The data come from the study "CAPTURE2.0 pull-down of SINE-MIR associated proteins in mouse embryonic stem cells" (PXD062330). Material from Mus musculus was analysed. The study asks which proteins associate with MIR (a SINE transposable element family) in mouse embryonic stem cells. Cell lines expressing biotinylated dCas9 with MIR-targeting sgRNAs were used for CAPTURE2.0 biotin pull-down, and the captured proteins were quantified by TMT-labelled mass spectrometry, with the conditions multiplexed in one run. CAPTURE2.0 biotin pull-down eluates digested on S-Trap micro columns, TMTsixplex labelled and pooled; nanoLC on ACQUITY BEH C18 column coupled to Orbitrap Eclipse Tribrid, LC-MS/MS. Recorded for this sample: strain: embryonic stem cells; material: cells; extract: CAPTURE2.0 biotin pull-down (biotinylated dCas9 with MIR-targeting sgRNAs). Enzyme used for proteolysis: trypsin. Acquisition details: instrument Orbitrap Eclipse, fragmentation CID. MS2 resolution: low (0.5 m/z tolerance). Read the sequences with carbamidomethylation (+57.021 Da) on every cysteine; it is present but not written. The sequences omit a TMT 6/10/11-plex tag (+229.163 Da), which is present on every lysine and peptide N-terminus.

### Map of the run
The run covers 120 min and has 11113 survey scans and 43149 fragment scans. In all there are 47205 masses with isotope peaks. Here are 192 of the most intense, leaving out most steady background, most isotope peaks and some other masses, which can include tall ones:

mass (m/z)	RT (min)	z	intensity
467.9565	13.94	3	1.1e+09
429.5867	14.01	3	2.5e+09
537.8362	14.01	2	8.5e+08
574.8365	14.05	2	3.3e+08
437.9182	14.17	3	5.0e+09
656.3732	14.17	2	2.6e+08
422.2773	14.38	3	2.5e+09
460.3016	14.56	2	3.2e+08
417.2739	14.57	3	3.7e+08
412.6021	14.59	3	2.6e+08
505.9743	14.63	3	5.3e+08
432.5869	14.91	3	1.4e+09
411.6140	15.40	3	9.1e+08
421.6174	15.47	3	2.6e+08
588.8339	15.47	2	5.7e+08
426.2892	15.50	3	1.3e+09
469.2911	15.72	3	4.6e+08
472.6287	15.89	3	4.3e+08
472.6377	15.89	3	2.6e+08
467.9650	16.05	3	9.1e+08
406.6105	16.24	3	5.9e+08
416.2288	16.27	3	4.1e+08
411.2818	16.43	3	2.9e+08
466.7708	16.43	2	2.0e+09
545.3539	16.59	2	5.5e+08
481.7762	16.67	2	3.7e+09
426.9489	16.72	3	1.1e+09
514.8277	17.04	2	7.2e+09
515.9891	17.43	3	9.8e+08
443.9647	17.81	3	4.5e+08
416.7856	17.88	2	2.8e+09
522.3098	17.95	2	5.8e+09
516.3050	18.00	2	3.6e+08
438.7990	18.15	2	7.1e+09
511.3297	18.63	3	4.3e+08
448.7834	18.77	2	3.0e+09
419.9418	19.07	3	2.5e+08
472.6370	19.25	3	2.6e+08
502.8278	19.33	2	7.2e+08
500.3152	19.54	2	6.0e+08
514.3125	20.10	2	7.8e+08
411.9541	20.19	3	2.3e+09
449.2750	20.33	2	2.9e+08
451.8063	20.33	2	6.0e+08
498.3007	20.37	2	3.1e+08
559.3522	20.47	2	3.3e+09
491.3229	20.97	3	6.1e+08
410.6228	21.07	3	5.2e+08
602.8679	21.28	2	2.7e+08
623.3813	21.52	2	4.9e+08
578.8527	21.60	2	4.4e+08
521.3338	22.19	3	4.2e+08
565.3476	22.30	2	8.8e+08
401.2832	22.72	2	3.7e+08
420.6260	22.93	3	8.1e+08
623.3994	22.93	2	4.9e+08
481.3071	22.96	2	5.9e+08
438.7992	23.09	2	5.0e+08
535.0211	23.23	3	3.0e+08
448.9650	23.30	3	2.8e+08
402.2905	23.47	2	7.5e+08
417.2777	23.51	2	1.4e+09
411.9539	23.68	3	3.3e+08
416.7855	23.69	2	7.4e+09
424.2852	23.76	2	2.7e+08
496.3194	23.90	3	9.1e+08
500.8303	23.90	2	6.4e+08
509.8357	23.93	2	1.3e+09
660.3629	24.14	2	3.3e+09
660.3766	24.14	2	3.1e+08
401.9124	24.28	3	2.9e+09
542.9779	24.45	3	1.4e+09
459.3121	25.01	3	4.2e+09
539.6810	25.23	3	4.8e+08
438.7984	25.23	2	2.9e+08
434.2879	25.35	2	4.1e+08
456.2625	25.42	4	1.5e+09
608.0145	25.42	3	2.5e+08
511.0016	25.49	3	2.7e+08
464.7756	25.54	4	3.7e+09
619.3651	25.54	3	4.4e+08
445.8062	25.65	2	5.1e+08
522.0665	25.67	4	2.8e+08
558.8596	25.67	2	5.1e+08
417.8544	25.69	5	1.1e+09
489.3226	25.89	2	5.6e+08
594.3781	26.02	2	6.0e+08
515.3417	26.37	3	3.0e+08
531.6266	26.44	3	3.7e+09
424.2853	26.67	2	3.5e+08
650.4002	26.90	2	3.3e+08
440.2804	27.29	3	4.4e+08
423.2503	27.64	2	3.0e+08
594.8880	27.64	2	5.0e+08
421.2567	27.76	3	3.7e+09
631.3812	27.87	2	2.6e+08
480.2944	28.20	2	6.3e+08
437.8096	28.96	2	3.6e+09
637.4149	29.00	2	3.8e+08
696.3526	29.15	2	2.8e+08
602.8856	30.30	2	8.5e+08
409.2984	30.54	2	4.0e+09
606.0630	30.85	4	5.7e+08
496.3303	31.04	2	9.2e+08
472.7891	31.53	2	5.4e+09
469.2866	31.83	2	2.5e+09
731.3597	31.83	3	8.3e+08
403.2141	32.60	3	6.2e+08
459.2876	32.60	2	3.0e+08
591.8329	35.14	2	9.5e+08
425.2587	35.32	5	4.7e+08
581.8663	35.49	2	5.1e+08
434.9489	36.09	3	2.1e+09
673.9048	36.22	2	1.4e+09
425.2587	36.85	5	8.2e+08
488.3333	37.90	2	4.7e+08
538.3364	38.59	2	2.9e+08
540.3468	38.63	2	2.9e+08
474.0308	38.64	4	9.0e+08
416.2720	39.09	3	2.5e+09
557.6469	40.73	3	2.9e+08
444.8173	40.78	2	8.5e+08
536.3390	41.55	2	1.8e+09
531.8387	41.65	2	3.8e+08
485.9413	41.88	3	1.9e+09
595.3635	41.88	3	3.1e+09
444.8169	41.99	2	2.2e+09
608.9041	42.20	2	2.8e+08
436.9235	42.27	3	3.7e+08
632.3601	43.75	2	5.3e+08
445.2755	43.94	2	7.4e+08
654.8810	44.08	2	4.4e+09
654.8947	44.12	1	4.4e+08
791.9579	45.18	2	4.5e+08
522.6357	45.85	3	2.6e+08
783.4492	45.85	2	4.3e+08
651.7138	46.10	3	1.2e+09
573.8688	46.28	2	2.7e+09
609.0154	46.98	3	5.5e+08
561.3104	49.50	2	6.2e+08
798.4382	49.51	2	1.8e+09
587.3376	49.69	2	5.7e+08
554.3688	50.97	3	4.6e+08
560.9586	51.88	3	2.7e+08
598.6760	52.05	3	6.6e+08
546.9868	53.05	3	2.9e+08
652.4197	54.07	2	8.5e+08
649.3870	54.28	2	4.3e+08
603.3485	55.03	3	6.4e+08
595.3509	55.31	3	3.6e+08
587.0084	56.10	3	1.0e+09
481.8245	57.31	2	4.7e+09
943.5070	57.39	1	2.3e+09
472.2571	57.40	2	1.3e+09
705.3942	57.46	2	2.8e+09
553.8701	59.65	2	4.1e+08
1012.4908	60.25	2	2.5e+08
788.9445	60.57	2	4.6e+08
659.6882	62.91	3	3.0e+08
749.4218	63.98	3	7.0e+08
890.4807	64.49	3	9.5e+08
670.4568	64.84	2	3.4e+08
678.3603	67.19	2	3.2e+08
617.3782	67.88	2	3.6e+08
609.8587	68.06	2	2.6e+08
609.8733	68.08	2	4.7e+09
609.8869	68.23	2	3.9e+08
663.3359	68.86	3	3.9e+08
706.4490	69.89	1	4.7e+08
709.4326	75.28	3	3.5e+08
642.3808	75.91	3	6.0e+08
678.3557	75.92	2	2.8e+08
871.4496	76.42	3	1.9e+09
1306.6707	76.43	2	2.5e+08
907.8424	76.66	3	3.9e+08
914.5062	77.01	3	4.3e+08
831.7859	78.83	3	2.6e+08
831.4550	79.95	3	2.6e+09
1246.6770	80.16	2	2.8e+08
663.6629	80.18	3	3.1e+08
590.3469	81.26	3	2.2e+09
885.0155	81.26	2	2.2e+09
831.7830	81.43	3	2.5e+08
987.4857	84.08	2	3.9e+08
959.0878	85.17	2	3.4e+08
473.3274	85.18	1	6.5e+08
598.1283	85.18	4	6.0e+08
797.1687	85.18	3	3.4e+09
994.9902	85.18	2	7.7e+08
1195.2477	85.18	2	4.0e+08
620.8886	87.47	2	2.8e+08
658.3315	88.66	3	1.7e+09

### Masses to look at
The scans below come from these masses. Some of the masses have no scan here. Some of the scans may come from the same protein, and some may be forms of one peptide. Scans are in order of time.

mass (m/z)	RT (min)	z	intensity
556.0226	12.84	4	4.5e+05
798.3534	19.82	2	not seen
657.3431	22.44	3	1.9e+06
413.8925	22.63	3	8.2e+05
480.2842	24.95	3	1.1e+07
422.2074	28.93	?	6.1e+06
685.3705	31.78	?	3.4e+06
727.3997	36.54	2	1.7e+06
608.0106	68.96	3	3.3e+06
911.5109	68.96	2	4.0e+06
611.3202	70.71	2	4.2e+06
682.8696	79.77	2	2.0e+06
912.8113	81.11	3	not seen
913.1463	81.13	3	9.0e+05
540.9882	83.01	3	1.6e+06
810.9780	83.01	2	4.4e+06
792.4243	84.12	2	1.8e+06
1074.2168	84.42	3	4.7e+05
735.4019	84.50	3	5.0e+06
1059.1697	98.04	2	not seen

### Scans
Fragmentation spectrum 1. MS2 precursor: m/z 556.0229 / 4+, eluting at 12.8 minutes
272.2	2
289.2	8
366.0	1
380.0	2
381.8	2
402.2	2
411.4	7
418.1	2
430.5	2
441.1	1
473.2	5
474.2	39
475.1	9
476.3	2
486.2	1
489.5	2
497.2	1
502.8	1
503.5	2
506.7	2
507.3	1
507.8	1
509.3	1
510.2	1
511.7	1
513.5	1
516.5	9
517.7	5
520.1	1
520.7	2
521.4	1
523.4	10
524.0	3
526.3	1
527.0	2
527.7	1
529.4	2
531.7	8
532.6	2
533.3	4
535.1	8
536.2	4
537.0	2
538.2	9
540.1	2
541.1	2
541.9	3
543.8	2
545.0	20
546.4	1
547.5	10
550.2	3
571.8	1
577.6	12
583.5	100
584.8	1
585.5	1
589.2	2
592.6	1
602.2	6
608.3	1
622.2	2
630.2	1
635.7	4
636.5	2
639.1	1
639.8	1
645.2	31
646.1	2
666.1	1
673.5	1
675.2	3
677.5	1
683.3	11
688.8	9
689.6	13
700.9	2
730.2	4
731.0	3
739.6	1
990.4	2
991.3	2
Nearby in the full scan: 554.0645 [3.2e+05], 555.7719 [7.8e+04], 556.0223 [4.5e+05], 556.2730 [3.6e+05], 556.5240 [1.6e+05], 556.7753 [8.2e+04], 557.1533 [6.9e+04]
Assigned peaks:
m/z 272.2: y2-NH3
m/z 289.2: y2
m/z 474.2: b2
m/z 475.1: b2 M+1
m/z 516.5: b9+++
m/z 545.0: y11+++
m/z 547.5: y4
m/z 577.6: y12-H2O+++ or y12-NH3+++
m/z 583.5: y12+++
m/z 589.2: b3
m/z 645.2: b7++ or b12+++
m/z 675.2: y5
m/z 683.3: b13+++
Plausible peptides: {"EDDRKEGEEQEENR": 0.99}
Protein: DNA (cytosine-5)-methyltransferase 3A (Dnmt3a, O88508)

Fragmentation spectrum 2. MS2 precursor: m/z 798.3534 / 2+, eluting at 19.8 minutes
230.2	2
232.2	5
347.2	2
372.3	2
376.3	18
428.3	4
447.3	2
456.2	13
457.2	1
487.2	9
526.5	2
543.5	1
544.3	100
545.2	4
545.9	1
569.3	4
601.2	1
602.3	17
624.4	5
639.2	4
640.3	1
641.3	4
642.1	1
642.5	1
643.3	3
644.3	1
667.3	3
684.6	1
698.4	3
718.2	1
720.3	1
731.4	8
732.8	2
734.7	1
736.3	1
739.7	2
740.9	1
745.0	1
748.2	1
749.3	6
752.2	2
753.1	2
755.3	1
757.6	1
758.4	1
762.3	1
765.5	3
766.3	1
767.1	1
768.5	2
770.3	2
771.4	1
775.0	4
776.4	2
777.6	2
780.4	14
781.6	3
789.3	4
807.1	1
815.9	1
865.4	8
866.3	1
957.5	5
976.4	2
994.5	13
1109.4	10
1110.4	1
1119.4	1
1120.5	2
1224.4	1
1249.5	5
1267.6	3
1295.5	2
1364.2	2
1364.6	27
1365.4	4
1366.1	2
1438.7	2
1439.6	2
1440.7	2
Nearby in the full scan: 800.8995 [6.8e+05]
Assigned peaks:
m/z 232.2: y2
m/z 347.2: y3
m/z 372.3: b2
m/z 487.2: b3
m/z 602.3: b4
m/z 639.2: y5
m/z 640.3: y5 M+1
m/z 731.4: b5
m/z 789.3: precursor-H2O++
m/z 865.4: y7
m/z 866.3: y7 M+1
m/z 957.5: b7
m/z 976.4: y8-H2O
m/z 994.5: y8
m/z 1109.4: y9
m/z 1110.4: y9 M+1
m/z 1249.5: b9
m/z 1295.5: y11
m/z 1364.6: b10
Plausible peptides: {"AADDEPEYEDGR": 0.99}
Protein: DNA (cytosine-5)-methyltransferase 3A (Dnmt3a, O88508)

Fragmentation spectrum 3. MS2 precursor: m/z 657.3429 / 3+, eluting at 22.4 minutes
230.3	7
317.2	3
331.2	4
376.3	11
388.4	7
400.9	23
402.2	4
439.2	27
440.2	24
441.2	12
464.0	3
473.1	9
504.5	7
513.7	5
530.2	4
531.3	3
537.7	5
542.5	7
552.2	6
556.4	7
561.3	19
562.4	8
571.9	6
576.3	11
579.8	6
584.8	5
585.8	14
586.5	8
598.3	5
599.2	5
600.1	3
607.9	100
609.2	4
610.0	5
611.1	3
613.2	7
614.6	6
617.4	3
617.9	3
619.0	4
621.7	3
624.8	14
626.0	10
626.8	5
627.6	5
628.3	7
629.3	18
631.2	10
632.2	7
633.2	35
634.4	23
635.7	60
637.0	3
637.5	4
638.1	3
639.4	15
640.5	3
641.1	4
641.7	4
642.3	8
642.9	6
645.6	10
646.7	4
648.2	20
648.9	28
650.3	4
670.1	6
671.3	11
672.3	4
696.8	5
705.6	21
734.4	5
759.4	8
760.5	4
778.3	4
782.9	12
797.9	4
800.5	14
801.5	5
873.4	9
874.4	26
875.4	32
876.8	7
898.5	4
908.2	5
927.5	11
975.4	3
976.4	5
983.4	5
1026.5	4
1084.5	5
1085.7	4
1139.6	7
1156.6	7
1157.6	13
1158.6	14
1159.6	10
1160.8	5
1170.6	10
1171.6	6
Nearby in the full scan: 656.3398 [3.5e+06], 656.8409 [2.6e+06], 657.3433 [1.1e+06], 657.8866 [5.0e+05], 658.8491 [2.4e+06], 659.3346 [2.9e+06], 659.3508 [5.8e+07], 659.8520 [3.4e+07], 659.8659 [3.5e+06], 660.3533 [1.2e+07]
Assigned peaks:
m/z 317.2: b1
m/z 376.3: y1
m/z 400.9: y6++
m/z 473.1: y8++
m/z 561.3: y3
m/z 562.4: y3 M+1
m/z 585.8: b9++
m/z 671.3: b4
m/z 672.3: b4 M+1
m/z 705.6: b12++ or y12-H2O++
m/z 800.5: y6
m/z 801.5: y6 M+1
m/z 927.5: y8-NH3
m/z 1026.5: b7
m/z 1170.6: b9
m/z 1171.6: b9 M+1
Plausible peptides: {"SEPQPEEGSPAAGQK": 0.90}
Protein: DNA (cytosine-5)-methyltransferase 3A (Dnmt3a, O88508)

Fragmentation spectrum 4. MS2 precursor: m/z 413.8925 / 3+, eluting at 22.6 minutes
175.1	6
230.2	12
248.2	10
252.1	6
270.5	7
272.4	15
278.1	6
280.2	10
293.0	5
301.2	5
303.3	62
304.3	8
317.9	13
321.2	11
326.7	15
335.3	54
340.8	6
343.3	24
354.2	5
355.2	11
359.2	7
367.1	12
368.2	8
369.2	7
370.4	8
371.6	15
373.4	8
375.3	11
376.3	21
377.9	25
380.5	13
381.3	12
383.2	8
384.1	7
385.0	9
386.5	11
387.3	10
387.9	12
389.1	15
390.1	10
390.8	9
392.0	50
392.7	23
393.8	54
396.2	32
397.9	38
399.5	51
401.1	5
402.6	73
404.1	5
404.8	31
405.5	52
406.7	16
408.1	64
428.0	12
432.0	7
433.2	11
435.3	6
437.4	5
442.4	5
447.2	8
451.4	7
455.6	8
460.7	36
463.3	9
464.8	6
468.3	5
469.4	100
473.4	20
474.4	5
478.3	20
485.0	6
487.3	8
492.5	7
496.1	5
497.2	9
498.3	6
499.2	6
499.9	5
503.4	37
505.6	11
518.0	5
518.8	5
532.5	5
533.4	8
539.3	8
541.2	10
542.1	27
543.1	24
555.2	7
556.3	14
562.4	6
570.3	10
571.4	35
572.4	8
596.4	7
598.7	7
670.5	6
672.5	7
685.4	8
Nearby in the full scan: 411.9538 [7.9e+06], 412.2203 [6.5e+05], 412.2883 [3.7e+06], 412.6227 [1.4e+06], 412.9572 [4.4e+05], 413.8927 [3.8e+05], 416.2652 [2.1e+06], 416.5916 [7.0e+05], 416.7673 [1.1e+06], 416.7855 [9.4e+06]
Assigned peaks:
m/z 175.1: y1
m/z 303.3: y2
m/z 335.3: y5++
m/z 343.3: b1 or b4++
m/z 392.7: y6++
m/z 408.1: precursor-H2O+++
m/z 469.4: b6++
m/z 533.4: b7++
m/z 571.4: b3
m/z 572.4: b3 M+1
m/z 685.4: b4
Plausible peptides: {"LLDNHDQR": 0.90}
Protein: General transcription factor IIE subunit 2 (Gtf2e2, Q9D902)

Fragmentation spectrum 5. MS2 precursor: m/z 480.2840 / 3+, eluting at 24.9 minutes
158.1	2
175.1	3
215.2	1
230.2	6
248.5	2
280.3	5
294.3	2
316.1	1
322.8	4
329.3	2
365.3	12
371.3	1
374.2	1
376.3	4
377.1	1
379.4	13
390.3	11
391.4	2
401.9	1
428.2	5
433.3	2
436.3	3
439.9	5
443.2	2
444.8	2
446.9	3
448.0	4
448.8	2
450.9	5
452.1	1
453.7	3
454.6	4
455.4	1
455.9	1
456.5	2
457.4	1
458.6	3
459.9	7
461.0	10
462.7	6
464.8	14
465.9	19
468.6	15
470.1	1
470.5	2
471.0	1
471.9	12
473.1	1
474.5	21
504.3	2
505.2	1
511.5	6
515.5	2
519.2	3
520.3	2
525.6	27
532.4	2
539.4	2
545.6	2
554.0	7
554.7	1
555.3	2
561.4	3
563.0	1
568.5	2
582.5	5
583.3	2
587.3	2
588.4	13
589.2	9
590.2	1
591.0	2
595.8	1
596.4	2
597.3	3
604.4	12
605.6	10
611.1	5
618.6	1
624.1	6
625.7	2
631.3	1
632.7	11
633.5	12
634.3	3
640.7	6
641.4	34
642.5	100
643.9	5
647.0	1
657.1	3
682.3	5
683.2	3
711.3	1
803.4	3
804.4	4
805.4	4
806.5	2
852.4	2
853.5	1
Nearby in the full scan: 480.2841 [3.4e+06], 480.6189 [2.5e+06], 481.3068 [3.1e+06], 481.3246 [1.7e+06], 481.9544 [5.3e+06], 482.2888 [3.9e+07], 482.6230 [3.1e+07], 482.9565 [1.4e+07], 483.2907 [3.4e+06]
Assigned peaks:
m/z 175.1: y1
m/z 379.4: b3++
m/z 390.3: y4
m/z 391.4: y4 M+1
m/z 461.0: b4++
m/z 474.5: precursor-H2O+++
m/z 519.2: y5
m/z 525.6: b5++
m/z 554.0: b6++
m/z 604.4: b7++
m/z 632.7: b8++
m/z 682.3: y6
m/z 683.2: y6 M+1
m/z 852.4: y8
m/z 853.5: y8 M+1
Plausible peptides: {"KGLYEGTGR": 0.99}
Protein: DNA (cytosine-5)-methyltransferase 3A (Dnmt3a, O88508) (or a close relative)

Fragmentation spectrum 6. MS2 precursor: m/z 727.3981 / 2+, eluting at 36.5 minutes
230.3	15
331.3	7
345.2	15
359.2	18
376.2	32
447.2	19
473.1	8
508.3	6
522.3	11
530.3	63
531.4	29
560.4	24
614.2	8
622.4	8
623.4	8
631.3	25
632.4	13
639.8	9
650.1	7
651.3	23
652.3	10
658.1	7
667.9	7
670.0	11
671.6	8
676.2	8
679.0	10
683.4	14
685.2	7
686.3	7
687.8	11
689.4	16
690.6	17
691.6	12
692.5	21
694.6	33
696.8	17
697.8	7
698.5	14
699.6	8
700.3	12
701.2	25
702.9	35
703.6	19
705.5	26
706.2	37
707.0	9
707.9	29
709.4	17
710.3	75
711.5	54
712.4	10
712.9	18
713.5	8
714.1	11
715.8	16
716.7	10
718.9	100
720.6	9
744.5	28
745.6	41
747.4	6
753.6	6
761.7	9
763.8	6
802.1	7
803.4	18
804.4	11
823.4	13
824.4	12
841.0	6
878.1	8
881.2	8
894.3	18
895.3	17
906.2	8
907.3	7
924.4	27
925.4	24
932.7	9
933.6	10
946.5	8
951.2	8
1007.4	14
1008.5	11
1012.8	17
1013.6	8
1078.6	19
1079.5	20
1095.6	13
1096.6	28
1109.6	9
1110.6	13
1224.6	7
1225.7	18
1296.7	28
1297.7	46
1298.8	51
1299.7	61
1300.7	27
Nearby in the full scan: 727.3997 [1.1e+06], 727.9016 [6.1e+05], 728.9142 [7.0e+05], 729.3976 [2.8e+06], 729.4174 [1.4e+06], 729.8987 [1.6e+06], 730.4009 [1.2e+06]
Assigned peaks:
m/z 345.2: b1
m/z 359.2: y1-NH3
m/z 376.2: y1
m/z 508.3: b2
m/z 530.3: y3
m/z 531.4: y3 M+1
m/z 631.3: y4
m/z 632.4: y4 M+1
m/z 710.3: b4
m/z 744.5: y5
m/z 823.4: b5
m/z 924.4: b6
m/z 946.5: y7
m/z 1078.6: b8
m/z 1109.6: y8
Plausible peptides: {"DYSDITPGK": 0.85}
Protein: General transcription factor IIE subunit 2 (Gtf2e2, Q9D902)

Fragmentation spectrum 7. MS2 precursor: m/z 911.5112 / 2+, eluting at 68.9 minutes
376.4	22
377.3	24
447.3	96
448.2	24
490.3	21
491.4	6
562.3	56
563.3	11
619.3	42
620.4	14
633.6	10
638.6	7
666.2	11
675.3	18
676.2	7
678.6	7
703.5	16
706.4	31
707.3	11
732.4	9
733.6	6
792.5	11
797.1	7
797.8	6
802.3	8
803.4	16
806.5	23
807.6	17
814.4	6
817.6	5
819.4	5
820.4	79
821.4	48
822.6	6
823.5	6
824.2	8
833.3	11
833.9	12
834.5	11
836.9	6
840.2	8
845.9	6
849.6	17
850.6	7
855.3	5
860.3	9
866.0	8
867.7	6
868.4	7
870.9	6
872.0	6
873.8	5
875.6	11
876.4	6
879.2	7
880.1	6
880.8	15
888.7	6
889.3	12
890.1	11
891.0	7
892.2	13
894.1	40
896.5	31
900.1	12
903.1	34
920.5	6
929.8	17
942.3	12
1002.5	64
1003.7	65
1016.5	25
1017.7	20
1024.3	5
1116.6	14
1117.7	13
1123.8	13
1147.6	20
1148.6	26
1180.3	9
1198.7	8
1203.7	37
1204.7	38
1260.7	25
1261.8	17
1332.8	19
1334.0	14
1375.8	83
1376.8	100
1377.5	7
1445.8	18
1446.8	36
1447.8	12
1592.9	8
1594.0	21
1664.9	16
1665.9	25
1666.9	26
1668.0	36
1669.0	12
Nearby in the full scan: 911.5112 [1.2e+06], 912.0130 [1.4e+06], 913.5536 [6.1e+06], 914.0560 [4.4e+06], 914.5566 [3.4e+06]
Assigned peaks:
m/z 376.4: y1
m/z 377.3: b1
m/z 447.3: y2
m/z 448.2: y2 M+1
m/z 490.3: b2
m/z 491.4: b2 M+1
m/z 562.3: y3
m/z 563.3: y3 M+1
m/z 619.3: b3
m/z 620.4: b3 M+1
m/z 675.3: y4
m/z 676.2: y4 M+1
m/z 678.6: a4
m/z 706.4: b4
m/z 707.3: b4 M+1
m/z 792.5: a5
m/z 803.4: b5-NH3
m/z 806.5: y5
m/z 820.4: b5
m/z 821.4: b5 M+1
m/z 888.7: y6-NH3
m/z 1002.5: y7
m/z 1016.5: b7
m/z 1116.6: y8
m/z 1147.6: b8
m/z 1203.7: y9
m/z 1260.7: b9
m/z 1261.8: b9 M+1
m/z 1332.8: y10
m/z 1334.0: y10 M+1
m/z 1375.8: b10
m/z 1445.8: y11
m/z 1446.8: b11
m/z 1447.8: b11 M+1
Plausible peptides: {"FLESNPVMIDAK": 0.99}
Protein: DNA (cytosine-5)-methyltransferase 3A (Dnmt3a, O88508)

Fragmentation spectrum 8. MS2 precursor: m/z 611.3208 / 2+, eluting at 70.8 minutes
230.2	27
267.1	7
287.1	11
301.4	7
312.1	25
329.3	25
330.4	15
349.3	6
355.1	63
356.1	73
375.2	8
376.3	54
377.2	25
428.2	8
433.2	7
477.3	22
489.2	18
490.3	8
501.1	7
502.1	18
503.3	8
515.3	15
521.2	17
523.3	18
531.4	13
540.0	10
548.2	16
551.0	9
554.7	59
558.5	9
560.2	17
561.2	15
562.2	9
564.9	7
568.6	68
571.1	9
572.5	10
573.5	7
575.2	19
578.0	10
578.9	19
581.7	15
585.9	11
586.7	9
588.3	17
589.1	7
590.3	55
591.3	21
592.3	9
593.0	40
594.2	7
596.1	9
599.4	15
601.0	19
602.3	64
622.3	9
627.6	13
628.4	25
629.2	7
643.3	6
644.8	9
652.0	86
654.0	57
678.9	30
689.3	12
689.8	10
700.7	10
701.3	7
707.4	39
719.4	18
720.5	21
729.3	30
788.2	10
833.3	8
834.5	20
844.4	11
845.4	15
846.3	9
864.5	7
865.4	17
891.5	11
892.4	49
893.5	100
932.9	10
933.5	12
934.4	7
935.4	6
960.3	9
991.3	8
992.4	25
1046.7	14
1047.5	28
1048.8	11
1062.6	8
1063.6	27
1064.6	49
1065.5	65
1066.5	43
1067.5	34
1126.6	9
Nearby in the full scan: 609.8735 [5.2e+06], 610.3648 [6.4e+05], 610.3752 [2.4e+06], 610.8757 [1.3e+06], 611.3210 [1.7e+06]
Assigned peaks:
m/z 287.1: b1
m/z 329.3: y3
m/z 515.3: y4
m/z 521.2: b3
m/z 602.3: precursor-H2O++
m/z 689.3: b4-H2O
m/z 701.3: y5
m/z 707.4: b4
m/z 893.5: b5
m/z 1047.5: b7
Plausible peptides: {"GFSWWPGR": 0.90}
Protein: DNA (cytosine-5)-methyltransferase 3A (Dnmt3a, O88508)

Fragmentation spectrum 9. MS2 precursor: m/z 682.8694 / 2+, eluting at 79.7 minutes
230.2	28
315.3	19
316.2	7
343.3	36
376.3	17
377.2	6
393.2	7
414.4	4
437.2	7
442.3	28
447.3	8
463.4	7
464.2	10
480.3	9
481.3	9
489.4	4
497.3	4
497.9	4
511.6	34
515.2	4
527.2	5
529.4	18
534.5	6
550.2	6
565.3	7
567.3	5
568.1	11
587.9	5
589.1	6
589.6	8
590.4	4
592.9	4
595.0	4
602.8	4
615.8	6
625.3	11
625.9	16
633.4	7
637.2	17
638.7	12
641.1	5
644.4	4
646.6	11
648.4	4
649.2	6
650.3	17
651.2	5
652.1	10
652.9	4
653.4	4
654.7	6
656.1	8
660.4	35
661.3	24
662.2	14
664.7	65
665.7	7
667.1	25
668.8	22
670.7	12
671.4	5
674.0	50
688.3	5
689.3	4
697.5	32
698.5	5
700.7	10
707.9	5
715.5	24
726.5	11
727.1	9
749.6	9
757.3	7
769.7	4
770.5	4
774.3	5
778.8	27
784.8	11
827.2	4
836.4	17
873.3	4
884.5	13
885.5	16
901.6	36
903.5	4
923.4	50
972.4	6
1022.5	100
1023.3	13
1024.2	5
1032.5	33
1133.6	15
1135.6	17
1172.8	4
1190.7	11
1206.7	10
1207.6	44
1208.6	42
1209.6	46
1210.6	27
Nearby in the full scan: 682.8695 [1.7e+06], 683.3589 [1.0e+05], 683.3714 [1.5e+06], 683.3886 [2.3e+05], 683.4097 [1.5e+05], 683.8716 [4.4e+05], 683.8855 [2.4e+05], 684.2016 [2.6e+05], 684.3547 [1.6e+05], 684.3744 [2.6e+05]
Assigned peaks:
m/z 315.3: a1
m/z 343.3: b1
m/z 414.4: a2
m/z 442.3: b2
m/z 447.3: y4-NH3
m/z 464.2: y4
m/z 529.4: b3
m/z 633.4: y5-NH3
m/z 650.3: y5
m/z 651.2: y5 M+1
m/z 674.0: precursor-H2O++
m/z 697.5: b4-H2O
m/z 698.5: b4-H2O M+1
m/z 715.5: b4
m/z 836.4: y6
m/z 901.6: b5
m/z 923.4: y7
m/z 1022.5: y8
m/z 1023.3: y8 M+1
m/z 1032.5: b6
m/z 1133.6: b7
m/z 1190.7: b8
Plausible peptides: {"IVSWWMTGR": 0.99}
Protein: DNA (cytosine-5)-methyltransferase 3A (Dnmt3a, O88508)

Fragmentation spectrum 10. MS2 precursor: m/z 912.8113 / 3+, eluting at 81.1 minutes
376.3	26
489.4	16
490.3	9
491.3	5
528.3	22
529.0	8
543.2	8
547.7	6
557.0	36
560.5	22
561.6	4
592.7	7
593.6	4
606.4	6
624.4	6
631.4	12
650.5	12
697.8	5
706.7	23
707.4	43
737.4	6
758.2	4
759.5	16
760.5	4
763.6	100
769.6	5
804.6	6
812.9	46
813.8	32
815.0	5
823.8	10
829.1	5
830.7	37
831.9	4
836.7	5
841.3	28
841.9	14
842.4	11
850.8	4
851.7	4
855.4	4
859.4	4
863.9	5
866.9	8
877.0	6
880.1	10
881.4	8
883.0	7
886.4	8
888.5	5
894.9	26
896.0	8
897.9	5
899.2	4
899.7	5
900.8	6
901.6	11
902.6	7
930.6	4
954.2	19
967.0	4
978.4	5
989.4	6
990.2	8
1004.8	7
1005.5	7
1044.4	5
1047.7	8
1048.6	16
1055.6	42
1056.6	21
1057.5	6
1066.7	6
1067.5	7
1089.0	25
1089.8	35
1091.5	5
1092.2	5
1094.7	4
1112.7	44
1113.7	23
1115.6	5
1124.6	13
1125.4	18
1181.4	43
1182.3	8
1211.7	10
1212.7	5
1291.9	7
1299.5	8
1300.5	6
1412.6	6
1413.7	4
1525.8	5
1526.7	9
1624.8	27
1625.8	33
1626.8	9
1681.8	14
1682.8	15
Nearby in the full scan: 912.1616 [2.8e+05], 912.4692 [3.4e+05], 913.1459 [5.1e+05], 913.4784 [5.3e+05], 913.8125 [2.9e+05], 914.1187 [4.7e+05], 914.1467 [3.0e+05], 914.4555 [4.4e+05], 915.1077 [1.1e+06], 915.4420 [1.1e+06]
Assigned peaks:
m/z 376.3: y1
m/z 489.4: y2
m/z 528.3: y9++
m/z 557.0: y10++
m/z 560.5: y3
m/z 561.6: y3 M+1
m/z 606.4: y11++
m/z 631.4: y4
m/z 650.5: b8++
m/z 759.5: y5
m/z 760.5: y5 M+1
m/z 763.6: b10++
m/z 812.9: b11++
m/z 830.7: y6
m/z 841.3: b12++
m/z 901.6: y7
m/z 902.6: y7 M+1
m/z 954.2: b15++
m/z 1055.6: y9
m/z 1056.6: y9 M+1
m/z 1067.5: b6-H2O
m/z 1089.0: b18++
m/z 1112.7: y10
m/z 1113.7: y10 M+1
m/z 1115.6: b19-H2O++
m/z 1124.6: b19++
m/z 1181.4: b20++
m/z 1211.7: y11
m/z 1212.7: y11 M+1
m/z 1299.5: b8
m/z 1300.5: b8 M+1
m/z 1412.6: b9
m/z 1413.7: b9 M+1
m/z 1525.8: b10
m/z 1624.8: b11
m/z 1625.8: b11 M+1
m/z 1681.8: b12
m/z 1682.8: b12 M+1
Plausible peptides: {"CFCVECVDLLVGPGAAQAAIK": 0.99}
Protein: DNA (cytosine-5)-methyltransferase 3A (Dnmt3a, O88508)

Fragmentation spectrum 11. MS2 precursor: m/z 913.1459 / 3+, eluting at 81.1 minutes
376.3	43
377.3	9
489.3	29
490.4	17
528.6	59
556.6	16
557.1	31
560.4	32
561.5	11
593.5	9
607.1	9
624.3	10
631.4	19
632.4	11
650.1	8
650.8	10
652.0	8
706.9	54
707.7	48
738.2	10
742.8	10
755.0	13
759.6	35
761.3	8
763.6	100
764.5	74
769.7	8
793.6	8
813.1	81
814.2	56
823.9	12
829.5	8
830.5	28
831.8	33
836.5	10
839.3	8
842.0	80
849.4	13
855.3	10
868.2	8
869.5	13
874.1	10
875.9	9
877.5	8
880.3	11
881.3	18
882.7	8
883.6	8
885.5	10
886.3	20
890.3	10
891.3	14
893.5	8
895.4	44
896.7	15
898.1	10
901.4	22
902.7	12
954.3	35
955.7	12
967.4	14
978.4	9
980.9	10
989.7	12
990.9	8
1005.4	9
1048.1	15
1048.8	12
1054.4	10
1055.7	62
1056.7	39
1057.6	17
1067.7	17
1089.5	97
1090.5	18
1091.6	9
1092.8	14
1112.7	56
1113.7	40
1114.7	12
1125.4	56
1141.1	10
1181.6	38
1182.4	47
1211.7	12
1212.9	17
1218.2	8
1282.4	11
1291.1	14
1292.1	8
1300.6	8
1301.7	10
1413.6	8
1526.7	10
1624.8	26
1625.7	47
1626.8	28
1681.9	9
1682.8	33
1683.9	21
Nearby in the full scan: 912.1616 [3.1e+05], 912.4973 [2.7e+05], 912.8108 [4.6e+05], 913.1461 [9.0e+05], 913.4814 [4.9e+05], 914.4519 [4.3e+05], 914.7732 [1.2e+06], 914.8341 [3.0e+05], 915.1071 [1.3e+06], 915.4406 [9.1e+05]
Assigned peaks:
m/z 376.3: y1
m/z 377.3: y1 M+1
m/z 489.3: y2
m/z 528.6: y9++
m/z 557.1: y10++
m/z 560.4: y3
m/z 561.5: y3 M+1
m/z 631.4: y4
m/z 759.6: y5
m/z 763.6: b10++
m/z 813.1: b11++
m/z 830.5: y6
m/z 901.4: y7
m/z 954.3: b15++
m/z 989.7: b16++
m/z 1055.7: y9
m/z 1056.7: y9 M+1
m/z 1112.7: y10
m/z 1113.7: y10 M+1
m/z 1211.7: y11
m/z 1624.8: b11
m/z 1681.9: b12
Plausible peptides: {"CFCVECVDLLVGPGAAQAAIK picked at isotope +1": 0.98}
Protein: DNA (cytosine-5)-methyltransferase 3A (Dnmt3a, O88508)

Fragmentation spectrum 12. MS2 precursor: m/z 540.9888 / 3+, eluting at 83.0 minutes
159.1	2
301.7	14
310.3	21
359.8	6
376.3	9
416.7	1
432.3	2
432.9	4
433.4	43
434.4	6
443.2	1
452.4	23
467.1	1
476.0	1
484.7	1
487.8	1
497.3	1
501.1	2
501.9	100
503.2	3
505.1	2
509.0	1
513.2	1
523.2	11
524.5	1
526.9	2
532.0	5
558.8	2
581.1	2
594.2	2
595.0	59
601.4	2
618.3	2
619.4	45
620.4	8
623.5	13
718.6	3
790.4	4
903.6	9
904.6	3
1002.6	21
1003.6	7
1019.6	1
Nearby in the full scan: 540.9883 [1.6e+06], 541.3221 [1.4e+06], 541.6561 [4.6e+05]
Assigned peaks:
m/z 159.1: Imm-W
m/z 310.3: y3++
m/z 359.8: y4++
m/z 376.3: y1
m/z 433.4: y2
m/z 452.4: b7++
m/z 501.9: b8++
m/z 595.0: b9++
m/z 619.4: y3
m/z 620.4: y3 M+1
m/z 623.5: b10++
m/z 718.6: y4
m/z 790.4: b6
m/z 903.6: b7
m/z 904.6: b7 M+1
m/z 1002.6: b8
m/z 1003.6: b8 M+1
Plausible peptides: {"GFGIGELVWGK": 0.99}
Protein: DNA (cytosine-5)-methyltransferase 3A (Dnmt3a, O88508)

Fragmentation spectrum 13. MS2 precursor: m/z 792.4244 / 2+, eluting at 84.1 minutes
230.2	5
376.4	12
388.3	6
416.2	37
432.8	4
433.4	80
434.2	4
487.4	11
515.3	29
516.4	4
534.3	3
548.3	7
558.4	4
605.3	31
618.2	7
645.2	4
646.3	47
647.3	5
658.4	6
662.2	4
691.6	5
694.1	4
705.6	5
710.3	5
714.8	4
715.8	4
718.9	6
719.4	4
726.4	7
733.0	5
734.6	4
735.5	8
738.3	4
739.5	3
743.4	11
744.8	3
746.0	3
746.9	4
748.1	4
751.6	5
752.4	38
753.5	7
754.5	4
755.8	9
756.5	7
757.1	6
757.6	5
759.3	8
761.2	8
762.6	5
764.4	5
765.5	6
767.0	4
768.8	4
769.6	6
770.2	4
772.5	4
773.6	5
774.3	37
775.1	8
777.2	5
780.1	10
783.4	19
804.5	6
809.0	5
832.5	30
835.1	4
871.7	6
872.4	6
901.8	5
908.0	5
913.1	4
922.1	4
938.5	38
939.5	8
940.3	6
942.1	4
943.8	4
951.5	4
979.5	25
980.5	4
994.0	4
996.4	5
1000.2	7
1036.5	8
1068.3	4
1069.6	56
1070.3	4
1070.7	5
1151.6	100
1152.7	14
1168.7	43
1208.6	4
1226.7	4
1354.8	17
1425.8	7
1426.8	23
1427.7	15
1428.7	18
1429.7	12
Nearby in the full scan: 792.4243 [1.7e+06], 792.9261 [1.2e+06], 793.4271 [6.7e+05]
Assigned peaks:
m/z 376.4: y1
m/z 388.3: a1
m/z 416.2: b1
m/z 433.4: y2
m/z 434.2: y2 M+1
m/z 487.4: a2
m/z 515.3: b2
m/z 516.4: b2 M+1
m/z 548.3: y3
m/z 605.3: y4
m/z 646.3: b3
m/z 647.3: b3 M+1
m/z 752.4: y5
m/z 753.5: y5 M+1
m/z 783.4: precursor-H2O++
m/z 804.5: a4
m/z 832.5: b4
m/z 938.5: y6
m/z 939.5: y6 M+1
m/z 951.5: a5
m/z 979.5: b5
m/z 980.5: b5 M+1
m/z 1036.5: b6
m/z 1069.6: y7
m/z 1151.6: b7
m/z 1152.7: b7 M+1
m/z 1168.7: y8
m/z 1208.6: b8
Plausible peptides: {"WVMWFGDGK": 0.99}
Protein: DNA (cytosine-5)-methyltransferase 3A (Dnmt3a, O88508)

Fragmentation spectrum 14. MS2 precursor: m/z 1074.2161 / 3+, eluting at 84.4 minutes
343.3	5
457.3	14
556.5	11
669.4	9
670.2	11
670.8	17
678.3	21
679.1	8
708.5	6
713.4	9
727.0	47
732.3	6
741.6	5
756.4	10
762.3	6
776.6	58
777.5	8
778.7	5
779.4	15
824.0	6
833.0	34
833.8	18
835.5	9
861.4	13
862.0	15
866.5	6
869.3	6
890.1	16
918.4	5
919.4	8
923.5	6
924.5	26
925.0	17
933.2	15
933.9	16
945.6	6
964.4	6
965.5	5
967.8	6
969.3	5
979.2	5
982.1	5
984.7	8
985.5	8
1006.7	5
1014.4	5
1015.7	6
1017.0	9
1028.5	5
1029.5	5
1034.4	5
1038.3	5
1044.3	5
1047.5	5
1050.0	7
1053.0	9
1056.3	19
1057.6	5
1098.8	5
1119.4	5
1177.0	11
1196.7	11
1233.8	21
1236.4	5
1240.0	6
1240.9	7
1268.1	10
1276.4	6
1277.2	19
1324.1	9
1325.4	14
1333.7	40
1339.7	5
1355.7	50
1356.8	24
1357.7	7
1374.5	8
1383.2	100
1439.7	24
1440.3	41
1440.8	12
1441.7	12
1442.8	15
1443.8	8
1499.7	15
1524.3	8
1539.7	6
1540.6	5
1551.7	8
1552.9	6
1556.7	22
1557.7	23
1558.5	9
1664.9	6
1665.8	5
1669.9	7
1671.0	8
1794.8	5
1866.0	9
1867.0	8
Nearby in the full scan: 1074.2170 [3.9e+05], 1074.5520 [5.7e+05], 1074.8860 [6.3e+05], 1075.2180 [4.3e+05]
Assigned peaks:
m/z 343.3: y3
m/z 457.3: y4
m/z 556.5: y5
m/z 669.4: y6
m/z 670.8: b9++
m/z 678.3: y12++
m/z 727.0: b10++
m/z 756.4: y7
m/z 776.6: b11++
m/z 779.4: y15++
m/z 833.0: b12++
m/z 835.5: y16++
m/z 862.0: b13++
m/z 890.1: b14++
m/z 923.5: b5
m/z 924.5: b15-H2O++
m/z 933.9: b15++
m/z 982.1: b16++
m/z 984.7: y9
m/z 1053.0: b17-H2O++
m/z 1098.8: y10
m/z 1119.4: b18++
m/z 1177.0: b19++
m/z 1196.7: a8
m/z 1268.1: b21-NH3++ or b21-H2O++
m/z 1324.1: b22-H2O++
m/z 1333.7: b22++
m/z 1339.7: b9
m/z 1355.7: y12
m/z 1356.8: y12 M+1
m/z 1439.7: b24++
m/z 1442.8: y13
m/z 1443.8: y13 M+1
m/z 1499.7: y14
m/z 1539.7: y15-NH3
m/z 1540.6: y15-NH3 M+1
m/z 1551.7: b11
m/z 1552.9: b11 M+1
m/z 1556.7: y15
m/z 1557.7: y15 M+1
m/z 1664.9: b12
m/z 1665.8: b12 M+1
m/z 1669.9: y16
m/z 1671.0: y16 M+1
m/z 1866.0: b15
m/z 1867.0: b15 M+1
Plausible peptides: {"HIQEWGPFDLVIGGSPCNDLSIVNPAR": 0.99}
Protein: DNA (cytosine-5)-methyltransferase 3A (Dnmt3a, O88508)

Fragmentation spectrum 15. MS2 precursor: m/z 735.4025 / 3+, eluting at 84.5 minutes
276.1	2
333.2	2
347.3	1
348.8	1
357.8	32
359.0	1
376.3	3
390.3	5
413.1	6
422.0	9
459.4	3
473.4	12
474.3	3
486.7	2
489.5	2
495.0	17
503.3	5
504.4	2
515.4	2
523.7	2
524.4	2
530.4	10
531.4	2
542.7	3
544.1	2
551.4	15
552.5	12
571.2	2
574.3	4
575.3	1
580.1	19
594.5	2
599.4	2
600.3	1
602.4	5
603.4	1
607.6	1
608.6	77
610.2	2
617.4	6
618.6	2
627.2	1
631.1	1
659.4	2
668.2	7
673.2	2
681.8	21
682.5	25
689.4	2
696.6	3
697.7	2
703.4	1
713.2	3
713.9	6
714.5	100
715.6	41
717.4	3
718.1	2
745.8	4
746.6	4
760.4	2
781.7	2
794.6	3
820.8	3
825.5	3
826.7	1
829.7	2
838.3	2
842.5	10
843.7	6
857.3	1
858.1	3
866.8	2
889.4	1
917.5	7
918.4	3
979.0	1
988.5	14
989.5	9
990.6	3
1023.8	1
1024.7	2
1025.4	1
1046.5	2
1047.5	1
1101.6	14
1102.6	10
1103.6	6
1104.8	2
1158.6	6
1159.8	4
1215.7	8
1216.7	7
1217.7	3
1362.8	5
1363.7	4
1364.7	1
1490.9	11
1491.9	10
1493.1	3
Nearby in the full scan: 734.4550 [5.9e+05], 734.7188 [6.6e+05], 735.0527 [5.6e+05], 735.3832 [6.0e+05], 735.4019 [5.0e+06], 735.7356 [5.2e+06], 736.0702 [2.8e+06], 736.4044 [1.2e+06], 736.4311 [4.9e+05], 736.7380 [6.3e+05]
Assigned peaks:
m/z 357.8: y5++
m/z 376.3: y1
m/z 422.0: y6++
m/z 473.4: y2
m/z 474.3: y2 M+1
m/z 495.0: b6++ or y7++
m/z 523.7: y8++
m/z 530.4: y3
m/z 531.4: y3 M+1
m/z 551.4: b7++
m/z 574.3: a3
m/z 580.1: b8++
m/z 602.4: b3
m/z 603.4: b3 M+1
m/z 608.6: b9++ or y10++
m/z 617.4: y4
m/z 681.8: b10++
m/z 714.5: y5
m/z 715.6: y5 M+1
m/z 794.6: b12++
m/z 825.5: y6-NH3
m/z 842.5: y6
m/z 917.5: b5
m/z 918.4: b5 M+1
m/z 988.5: b6
m/z 1046.5: y8
m/z 1047.5: y8 M+1
m/z 1101.6: b7
m/z 1102.6: b7 M+1
m/z 1158.6: b8
m/z 1159.8: b8 M+1
m/z 1215.7: b9
m/z 1362.8: b10
m/z 1363.7: b10 M+1
m/z 1490.9: b11
m/z 1491.9: b11 M+1
Plausible peptides: {"QMIEWALGGFQPSGPK": 0.99}
Protein: DNA (cytosine-5)-methyltransferase 3A (Dnmt3a, O88508)

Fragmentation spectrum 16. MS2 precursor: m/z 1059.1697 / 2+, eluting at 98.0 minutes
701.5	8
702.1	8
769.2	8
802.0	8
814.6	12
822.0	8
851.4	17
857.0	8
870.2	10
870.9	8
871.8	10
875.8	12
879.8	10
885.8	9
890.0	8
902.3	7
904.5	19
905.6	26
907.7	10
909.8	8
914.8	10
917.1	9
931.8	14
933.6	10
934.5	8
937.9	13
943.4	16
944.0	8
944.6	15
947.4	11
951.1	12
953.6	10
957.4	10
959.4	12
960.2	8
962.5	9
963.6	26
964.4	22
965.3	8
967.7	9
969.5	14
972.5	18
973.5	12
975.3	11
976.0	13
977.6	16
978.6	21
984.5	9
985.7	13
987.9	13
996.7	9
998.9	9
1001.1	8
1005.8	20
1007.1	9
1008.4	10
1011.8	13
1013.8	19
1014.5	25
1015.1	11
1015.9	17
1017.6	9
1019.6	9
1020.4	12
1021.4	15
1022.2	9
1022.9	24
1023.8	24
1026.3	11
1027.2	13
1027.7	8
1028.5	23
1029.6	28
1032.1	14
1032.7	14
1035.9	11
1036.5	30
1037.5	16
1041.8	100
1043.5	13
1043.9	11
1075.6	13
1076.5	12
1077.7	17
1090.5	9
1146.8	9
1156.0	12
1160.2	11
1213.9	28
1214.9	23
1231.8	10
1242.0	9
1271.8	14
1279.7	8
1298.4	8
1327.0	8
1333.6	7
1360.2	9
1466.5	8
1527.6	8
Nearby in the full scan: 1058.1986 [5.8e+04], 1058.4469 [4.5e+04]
Assigned peaks:
m/z 701.5: y4
m/z 814.6: y5
m/z 904.5: b6
m/z 933.6: a7
m/z 972.5: y7
m/z 973.5: y7 M+1
m/z 1043.5: y8
m/z 1213.9: y10
m/z 1214.9: y10 M+1
Plausible peptides: {"VLSLFDGIATGLLVLK": 0.90}
Protein: DNA (cytosine-5)-methyltransferase 3A (Dnmt3a, O88508)

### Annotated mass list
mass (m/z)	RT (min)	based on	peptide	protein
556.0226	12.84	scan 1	EDDRKEGEEQEENR	Dnmt3a
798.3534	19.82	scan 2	AADDEPEYEDGR	Dnmt3a
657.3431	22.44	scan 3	SEPQPEEGSPAAGQK	Dnmt3a
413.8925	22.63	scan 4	LLDNHDQR	Gtf2e2
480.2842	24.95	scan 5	KGLYEGTGR	Dnmt3a (or a close relative)
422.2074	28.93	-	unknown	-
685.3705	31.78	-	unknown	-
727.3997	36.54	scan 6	DYSDITPGK	Gtf2e2
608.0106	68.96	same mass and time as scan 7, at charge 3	FLESNPVMIDAK	Dnmt3a
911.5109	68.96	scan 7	FLESNPVMIDAK	Dnmt3a
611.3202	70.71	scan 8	GFSWWPGR	Dnmt3a
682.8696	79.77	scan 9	IVSWWMTGR	Dnmt3a
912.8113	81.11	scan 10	CFCVECVDLLVGPGAAQAAIK	Dnmt3a
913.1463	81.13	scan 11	CFCVECVDLLVGPGAAQAAIK picked at isotope +1	Dnmt3a
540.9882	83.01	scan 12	GFGIGELVWGK	Dnmt3a
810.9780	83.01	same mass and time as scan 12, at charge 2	GFGIGELVWGK	Dnmt3a
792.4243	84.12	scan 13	WVMWFGDGK	Dnmt3a
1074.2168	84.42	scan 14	HIQEWGPFDLVIGGSPCNDLSIVNPAR	Dnmt3a
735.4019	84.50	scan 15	QMIEWALGGFQPSGPK	Dnmt3a
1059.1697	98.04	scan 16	VLSLFDGIATGLLVLK	Dnmt3a

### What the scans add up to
- Scans 1, 2, 3, 5, 7, 8, 9, 10, 11, 12, 13, 14, 15 and 16: 13 peptides of DNA (cytosine-5)-methyltransferase 3A (Dnmt3a, O88508). These scans cover residues 17-30, 94-108, 273-295, 298-314, 323-331, 401-416, 553-573, 632-647, 690-725 and 768-779 of its 908 residues. 1 of the peptides could also come from a close relative.
- Scans 4 and 6: 2 peptides of General transcription factor IIE subunit 2 (Gtf2e2, Q9D902). These scans cover residues 155-162 and 284-292 of its 292 residues.